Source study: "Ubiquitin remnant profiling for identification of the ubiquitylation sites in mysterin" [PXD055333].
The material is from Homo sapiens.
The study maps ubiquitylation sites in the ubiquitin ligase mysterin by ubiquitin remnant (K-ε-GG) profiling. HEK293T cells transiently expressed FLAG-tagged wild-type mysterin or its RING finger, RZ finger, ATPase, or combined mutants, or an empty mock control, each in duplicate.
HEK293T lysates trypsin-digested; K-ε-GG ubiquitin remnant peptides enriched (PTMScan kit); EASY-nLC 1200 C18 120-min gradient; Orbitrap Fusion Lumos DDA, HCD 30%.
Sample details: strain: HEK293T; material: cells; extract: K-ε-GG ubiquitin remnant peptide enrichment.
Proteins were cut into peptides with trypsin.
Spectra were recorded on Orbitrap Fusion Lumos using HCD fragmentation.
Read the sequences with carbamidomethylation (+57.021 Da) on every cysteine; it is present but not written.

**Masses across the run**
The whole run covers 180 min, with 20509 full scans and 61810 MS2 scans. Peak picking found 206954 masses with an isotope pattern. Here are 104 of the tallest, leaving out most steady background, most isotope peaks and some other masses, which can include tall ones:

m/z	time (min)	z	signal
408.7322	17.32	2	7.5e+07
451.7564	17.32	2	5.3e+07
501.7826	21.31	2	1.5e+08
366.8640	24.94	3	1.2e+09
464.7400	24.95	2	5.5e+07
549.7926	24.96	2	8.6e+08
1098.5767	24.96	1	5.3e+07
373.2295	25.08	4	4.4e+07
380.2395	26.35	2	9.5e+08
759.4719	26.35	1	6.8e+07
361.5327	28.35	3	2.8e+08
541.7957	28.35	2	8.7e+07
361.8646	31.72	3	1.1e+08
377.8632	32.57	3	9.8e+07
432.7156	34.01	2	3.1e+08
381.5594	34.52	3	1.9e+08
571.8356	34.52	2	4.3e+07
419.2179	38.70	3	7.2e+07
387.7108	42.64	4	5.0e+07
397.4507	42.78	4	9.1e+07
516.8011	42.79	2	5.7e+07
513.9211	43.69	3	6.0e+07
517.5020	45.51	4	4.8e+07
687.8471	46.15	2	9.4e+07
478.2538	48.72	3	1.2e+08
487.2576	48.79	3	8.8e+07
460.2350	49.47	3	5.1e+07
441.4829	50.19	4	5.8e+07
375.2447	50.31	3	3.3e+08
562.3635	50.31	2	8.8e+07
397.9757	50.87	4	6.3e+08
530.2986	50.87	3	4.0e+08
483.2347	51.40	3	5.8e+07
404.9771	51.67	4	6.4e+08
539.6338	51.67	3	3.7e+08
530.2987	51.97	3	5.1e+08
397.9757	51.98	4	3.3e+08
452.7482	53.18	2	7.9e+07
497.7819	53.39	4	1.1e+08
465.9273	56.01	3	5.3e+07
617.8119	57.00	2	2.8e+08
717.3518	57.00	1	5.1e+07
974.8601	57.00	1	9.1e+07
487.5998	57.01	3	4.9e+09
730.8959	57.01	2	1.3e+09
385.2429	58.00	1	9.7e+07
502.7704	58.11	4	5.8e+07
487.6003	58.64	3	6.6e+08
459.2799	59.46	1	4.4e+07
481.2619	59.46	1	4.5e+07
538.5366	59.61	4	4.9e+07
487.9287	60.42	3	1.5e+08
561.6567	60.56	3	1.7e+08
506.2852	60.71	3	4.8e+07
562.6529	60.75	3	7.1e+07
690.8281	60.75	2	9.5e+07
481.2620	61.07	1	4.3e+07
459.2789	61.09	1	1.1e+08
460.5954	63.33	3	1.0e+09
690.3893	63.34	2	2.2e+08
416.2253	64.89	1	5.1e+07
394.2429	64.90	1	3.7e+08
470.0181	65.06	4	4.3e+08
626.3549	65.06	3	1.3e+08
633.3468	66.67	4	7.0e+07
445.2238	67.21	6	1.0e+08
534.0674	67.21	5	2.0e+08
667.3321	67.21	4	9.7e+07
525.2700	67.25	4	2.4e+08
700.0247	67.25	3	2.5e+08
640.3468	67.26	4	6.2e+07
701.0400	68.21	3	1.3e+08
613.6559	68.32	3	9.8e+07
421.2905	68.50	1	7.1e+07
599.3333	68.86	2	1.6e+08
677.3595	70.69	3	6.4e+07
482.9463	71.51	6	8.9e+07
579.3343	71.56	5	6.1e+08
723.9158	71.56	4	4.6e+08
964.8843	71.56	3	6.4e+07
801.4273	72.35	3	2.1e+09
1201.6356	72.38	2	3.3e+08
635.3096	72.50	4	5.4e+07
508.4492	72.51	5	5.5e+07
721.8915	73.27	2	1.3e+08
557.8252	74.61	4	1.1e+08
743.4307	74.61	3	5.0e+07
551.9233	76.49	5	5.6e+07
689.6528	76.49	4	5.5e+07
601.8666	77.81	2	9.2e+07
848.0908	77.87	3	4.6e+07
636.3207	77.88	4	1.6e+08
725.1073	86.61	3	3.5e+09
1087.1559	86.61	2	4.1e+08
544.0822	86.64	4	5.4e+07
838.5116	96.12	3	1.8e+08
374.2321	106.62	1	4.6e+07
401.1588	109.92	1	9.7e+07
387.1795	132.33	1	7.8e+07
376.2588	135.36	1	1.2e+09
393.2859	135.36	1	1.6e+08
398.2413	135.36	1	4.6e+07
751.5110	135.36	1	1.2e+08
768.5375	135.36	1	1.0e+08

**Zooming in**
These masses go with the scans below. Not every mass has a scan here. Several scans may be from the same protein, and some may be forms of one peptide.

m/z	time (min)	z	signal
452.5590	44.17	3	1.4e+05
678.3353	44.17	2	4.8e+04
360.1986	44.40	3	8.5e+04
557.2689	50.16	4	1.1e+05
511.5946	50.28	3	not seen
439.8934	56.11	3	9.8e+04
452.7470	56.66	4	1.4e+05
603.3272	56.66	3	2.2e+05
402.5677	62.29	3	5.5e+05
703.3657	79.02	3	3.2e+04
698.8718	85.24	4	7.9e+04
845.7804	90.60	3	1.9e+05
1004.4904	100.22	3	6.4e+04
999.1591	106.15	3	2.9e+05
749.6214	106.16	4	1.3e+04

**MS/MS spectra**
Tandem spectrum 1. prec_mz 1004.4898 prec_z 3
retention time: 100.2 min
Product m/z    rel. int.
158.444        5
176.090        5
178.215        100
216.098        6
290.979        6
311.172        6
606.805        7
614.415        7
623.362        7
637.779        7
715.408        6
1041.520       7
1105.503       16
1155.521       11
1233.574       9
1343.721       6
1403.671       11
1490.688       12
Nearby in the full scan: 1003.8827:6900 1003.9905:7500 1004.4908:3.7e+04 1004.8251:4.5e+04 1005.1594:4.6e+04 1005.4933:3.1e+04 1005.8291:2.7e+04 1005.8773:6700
Interpretation: NTLFNLSNFLDK(gg)SGLQGYDM(ox)STFIR (fairly confident)
From: Phosphatidylinositol-binding clathrin assembly protein (PICALM, Q13492)
What each peak is: b2 216.098, b3-H2O 311.172, y5 623.362, y9 1105.503, y10 1233.574, y12 1403.671, y13 1490.688

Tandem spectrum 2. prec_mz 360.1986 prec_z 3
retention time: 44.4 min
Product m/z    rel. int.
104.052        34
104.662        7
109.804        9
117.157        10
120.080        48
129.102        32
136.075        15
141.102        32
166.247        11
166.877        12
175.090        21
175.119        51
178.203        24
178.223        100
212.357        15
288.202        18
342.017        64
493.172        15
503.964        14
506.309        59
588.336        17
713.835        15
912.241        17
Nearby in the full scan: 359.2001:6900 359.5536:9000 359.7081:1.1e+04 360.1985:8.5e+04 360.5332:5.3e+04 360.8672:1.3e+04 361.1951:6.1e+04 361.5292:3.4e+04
Interpretation: no confident match

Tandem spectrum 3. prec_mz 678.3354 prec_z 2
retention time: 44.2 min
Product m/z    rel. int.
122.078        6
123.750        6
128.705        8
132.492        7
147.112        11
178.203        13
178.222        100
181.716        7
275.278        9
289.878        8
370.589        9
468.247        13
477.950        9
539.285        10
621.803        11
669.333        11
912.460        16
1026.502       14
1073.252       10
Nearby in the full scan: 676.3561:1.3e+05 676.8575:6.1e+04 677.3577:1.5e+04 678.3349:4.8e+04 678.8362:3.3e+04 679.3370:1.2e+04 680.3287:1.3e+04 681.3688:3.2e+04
Interpretation: LSENMK(gg)ASSFK (confident)
From: H/ACA ribonucleoprotein complex subunit 1 (GAR1, Q9NY12)
What each peak is: y1 147.112, y4 468.247, y5 539.285, y10^2 621.803, p-H2O^2 669.333, y7 912.460, y8 1026.502

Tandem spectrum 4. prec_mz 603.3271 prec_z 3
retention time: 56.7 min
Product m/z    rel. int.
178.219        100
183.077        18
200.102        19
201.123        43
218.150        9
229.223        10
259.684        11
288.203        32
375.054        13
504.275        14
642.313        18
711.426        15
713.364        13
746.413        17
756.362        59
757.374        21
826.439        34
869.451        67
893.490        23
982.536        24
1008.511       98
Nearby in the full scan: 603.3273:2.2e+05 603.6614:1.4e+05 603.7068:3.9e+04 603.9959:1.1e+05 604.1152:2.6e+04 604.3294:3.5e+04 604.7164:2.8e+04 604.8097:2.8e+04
Interpretation: DIK(gg)AGNILLNTEGHAK (fairly confident)
From: Serine/threonine-protein kinase 3 (STK3, Q13188) (or a close relative)
What each peak is: a2 201.123, y2 218.150, y6 642.313, b6 713.364, y7 756.362, b7 826.439, y8 869.451, y9 982.536

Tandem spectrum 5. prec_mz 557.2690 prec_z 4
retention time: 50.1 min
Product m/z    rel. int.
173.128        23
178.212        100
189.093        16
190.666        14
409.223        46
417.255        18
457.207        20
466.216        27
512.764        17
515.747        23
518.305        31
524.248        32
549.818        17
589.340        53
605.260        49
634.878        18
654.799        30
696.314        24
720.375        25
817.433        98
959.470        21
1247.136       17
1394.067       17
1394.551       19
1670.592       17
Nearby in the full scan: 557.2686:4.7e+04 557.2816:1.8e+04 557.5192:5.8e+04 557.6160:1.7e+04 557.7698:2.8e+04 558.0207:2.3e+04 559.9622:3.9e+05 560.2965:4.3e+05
Interpretation: YDPHTGHWTNVTPMATK(gg)R (fairly confident)
From: Kelch-like protein 12 (KLHL12, Q53G59)
What each peak is: y6^2 409.223, y2 417.255, y3 518.305, y4 589.340, b10^2 605.260, b11^2 654.799, b12-H2O^2 696.314, y5 720.375, y6 817.433

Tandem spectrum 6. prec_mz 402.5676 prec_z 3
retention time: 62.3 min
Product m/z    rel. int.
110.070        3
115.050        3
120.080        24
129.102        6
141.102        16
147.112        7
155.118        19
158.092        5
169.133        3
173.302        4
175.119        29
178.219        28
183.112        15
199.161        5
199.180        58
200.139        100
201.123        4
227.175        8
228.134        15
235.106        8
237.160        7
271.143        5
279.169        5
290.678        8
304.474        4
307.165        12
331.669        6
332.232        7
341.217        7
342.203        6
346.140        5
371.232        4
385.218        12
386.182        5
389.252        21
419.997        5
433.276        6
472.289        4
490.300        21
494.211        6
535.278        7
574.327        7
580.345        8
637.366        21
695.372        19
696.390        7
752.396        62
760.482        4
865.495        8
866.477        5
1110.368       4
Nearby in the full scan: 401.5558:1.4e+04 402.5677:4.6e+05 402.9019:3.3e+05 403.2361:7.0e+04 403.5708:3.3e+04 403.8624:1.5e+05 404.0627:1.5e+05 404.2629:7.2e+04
Interpretation: NILIDFTK(gg)K (confident)
From: Hexokinase-1 (HK1, P19367)
What each peak is: imm. F 120.080, y1-H2O 129.102, y1 147.112, internal-IL-CO 199.180, a2 200.139, internal-IL 227.175, b2 228.134, b3 341.217, internal-LID 342.203, y2 389.252, y3-H2O 472.289, y3 490.300, y4 637.366, y5 752.396

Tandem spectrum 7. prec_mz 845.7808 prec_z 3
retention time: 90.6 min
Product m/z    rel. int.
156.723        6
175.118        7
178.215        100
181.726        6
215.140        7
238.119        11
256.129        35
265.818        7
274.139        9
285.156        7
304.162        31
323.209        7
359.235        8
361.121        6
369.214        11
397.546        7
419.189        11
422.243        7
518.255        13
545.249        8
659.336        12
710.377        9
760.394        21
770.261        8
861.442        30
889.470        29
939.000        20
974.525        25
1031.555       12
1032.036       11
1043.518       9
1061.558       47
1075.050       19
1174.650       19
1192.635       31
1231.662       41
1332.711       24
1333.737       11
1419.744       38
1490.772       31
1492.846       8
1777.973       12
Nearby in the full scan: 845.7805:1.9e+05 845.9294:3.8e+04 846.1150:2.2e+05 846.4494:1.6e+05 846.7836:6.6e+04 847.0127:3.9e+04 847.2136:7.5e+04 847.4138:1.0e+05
Interpretation: ATTLSNAVSSLASTGLSLTK(gg)VDER (confident)
From: Phosphatidylinositol-binding clathrin assembly protein (PICALM, Q13492)
What each peak is: y1 175.118, internal-TL 215.140, b3-H2O 256.129, b3 274.139, internal-NAV 285.156, y2 304.162, b4-H2O 369.214, y3 419.189, y4 518.255, b7 659.336, y12^2 710.377, y5 760.394, y6 861.442, y16^2 889.470, y17^2 939.000, y7 974.525, y19^2 1031.555, y8 1061.558, y20^2 1075.050, y9 1174.650, y10 1231.662, y11 1332.711, y12 1419.744, y13 1490.772

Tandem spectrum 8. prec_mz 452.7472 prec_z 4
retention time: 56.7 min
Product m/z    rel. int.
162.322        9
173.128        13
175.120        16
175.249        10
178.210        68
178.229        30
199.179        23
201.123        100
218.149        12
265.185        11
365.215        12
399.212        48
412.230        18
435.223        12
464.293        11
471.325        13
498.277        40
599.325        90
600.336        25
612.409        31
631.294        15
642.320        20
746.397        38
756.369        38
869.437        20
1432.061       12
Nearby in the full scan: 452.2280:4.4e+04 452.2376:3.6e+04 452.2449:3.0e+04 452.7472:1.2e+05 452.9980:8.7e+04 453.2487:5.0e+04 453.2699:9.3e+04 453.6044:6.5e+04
Same neutral mass as scan 4, at another charge and at about the same time. Shared peaks include that scan's y2, y6, y7 and y8.
Interpretation: DIK(gg)AGNILLNTEGHAK (fairly confident)
From: Serine/threonine-protein kinase 3 (STK3, Q13188) (or a close relative)
What each peak is: a2 201.123, y2 218.149, y4 412.230, y8^2 435.223, b5 599.325, y6 642.320, y7 756.369, y8 869.437

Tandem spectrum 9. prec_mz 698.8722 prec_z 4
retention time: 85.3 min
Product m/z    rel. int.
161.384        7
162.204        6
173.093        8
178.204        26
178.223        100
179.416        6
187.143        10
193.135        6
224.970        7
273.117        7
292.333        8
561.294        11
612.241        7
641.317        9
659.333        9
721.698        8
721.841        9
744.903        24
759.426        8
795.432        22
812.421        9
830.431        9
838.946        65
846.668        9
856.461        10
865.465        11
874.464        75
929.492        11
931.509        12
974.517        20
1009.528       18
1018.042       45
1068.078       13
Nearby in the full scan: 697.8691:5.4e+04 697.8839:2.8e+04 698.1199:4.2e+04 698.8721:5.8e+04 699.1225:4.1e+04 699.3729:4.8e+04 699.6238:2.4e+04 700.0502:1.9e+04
Relative to scan 7, this peptide measures about 257.14 Da heavier. The peaks in common include that scan's b7. Moved by the same mass, divided by the ion's charge: that scan's y2 to 561.294 (y4 here), y12^2 to 838.946 (y14^2 here), y16^2 to 1018.042 (y18^2 here).
Interpretation: ATTLSNAVSSLASTGLSLTK(gg)VDEREK (leaning); alternatively ATTLSNAVSSLASTGLSLTKVDEREK(gg) (doubtful)
Same sequence; the site is what is uncertain.
From: Phosphatidylinositol-binding clathrin assembly protein (PICALM, Q13492)
What each peak is for the first candidate: b2 173.093, internal-SNA 273.117, y4 561.294, b7-H2O 641.317, b7 659.333, y12^2 744.903, y13^2 795.432, y14-NH3^2 830.431, y14^2 838.946, y15-H2O^2 865.465, y15^2 874.464, y17^2 974.517, b20^2 1009.528, y18^2 1018.042

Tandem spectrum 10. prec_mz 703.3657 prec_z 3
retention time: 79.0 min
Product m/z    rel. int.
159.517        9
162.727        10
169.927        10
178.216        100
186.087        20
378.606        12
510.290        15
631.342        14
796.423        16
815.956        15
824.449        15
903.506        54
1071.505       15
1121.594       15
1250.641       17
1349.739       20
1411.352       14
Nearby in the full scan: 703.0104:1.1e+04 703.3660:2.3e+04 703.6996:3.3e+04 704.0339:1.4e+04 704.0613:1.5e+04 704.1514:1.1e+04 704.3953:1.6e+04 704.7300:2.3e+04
Interpretation: GQEYPAIVEFAPFQK(gg)AAK (fairly confident); alternatively GQEYPAIVEFAPFQKAAK(gg) (doubtful)
Same sequence; the site is what is uncertain.
From: Regulator of nonsense transcripts 3B (UPF3B, Q9BZI7)
What each peak is for the first candidate: b2 186.087, internal-PAIVE 510.290, y14^2 815.956, y7 903.506, y9 1121.594, y10 1250.641, y11 1349.739

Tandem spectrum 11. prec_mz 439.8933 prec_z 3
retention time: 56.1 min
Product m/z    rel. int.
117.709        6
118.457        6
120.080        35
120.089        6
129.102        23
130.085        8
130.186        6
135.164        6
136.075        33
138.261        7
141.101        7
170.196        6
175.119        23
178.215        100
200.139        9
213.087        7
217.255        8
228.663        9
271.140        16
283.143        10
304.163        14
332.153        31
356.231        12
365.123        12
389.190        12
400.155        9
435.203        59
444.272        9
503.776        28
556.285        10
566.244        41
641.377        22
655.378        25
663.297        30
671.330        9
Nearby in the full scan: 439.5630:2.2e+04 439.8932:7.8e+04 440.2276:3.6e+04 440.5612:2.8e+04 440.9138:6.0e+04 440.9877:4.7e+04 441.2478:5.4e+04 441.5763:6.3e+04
Interpretation: LK(gg)ALDPMMER (confident)
From: Serine/threonine-protein kinase 3 (STK3, Q13188)
What each peak is: y1 175.119, y2 304.163, y5^2 332.153, b2 356.231, y3 435.203, y4 566.244, b5 655.378, y5 663.297

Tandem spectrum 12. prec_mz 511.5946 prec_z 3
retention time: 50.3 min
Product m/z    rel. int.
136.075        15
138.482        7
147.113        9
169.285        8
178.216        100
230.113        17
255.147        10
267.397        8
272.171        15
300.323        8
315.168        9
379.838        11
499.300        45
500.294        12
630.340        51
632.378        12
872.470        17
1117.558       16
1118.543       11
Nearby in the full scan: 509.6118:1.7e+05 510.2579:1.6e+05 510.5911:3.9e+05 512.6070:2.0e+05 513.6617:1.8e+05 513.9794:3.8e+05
Interpretation: VSTQNMK(gg)MGGLPR (fairly confident)
From: Abl interactor 2 (ABI2, Q9NYB9)
What each peak is: internal-TQ 230.113, y2-NH3 255.147, y2 272.171, y5 499.300, y6 630.340, y7 872.470, y9 1117.558

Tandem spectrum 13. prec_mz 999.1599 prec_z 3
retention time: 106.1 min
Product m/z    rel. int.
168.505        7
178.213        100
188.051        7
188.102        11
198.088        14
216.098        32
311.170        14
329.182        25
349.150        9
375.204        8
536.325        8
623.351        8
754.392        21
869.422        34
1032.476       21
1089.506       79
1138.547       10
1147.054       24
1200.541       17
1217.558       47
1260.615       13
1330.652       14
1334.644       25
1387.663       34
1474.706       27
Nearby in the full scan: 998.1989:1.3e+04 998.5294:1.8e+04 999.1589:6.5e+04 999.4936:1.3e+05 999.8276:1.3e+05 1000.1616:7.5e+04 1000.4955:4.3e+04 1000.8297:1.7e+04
Against scan 1, this peptide measures about 15.99 Da lighter. Shared peaks include scan 1's b2 and y5. Moved by the same mass: that scan's y9 to 1089.506, y10 to 1217.558, y12 to 1387.663, y13 to 1474.706.
Interpretation: NTLFNLSNFLDK(gg)SGLQGYDMSTFIR (confident)
From: Phosphatidylinositol-binding clathrin assembly protein (PICALM, Q13492)
What each peak is: a2 188.102, b2-H2O 198.088, b2 216.098, b3-H2O 311.170, b3 329.182, internal-SNF 349.150, internal-LFN 375.204, y4 536.325, y5 623.351, y6 754.392, y7 869.422, y8 1032.476, y9 1089.506, y19-NH3^2 1138.547, y19^2 1147.054, y10-NH3 1200.541, y10 1217.558, y21^2 1260.615, y11 1330.652, y12 1387.663, y13 1474.706

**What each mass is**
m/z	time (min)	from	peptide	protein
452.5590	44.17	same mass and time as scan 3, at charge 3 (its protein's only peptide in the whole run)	LSENMK(gg)ASSFK	GAR1 (rests on one peptide)
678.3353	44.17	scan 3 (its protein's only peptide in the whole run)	LSENMK(gg)ASSFK	GAR1 (rests on one peptide)
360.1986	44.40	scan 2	unknown	-
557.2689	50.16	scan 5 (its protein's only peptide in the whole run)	YDPHTGHWTNVTPMATK(gg)R	KLHL12 (rests on one peptide)
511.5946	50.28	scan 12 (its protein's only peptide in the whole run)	VSTQNMK(gg)MGGLPR	ABI2 (rests on one peptide)
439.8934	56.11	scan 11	LK(gg)ALDPMMER	STK3
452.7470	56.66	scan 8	DIK(gg)AGNILLNTEGHAK	STK3 (or a close relative)
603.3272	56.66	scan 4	DIK(gg)AGNILLNTEGHAK	STK3 (or a close relative)
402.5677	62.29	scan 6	NILIDFTK(gg)K	HK1
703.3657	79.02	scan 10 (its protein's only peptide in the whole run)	GQEYPAIVEFAPFQK(gg)AAK (site uncertain)	UPF3B (rests on one peptide)
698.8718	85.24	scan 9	ATTLSNAVSSLASTGLSLTK(gg)VDEREK (site uncertain)	PICALM
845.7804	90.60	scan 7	ATTLSNAVSSLASTGLSLTK(gg)VDER	PICALM
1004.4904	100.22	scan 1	NTLFNLSNFLDK(gg)SGLQGYDM(ox)STFIR	PICALM
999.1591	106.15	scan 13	NTLFNLSNFLDK(gg)SGLQGYDMSTFIR	PICALM
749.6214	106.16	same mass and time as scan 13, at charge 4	NTLFNLSNFLDK(gg)SGLQGYDMSTFIR	PICALM

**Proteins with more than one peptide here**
- Scans 1, 7, 9 and 13: 3 peptides of Phosphatidylinositol-binding clathrin assembly protein (PICALM, Q13492). These scans cover residues 101-125 and 299-324 of its 652 residues.
- Scans 4, 8 and 11: 2 peptides of Serine/threonine-protein kinase 3 (STK3, Q13188). These scans cover residues 146-161 and 452-461 of its 491 residues. 1 of the peptides could also come from a close relative.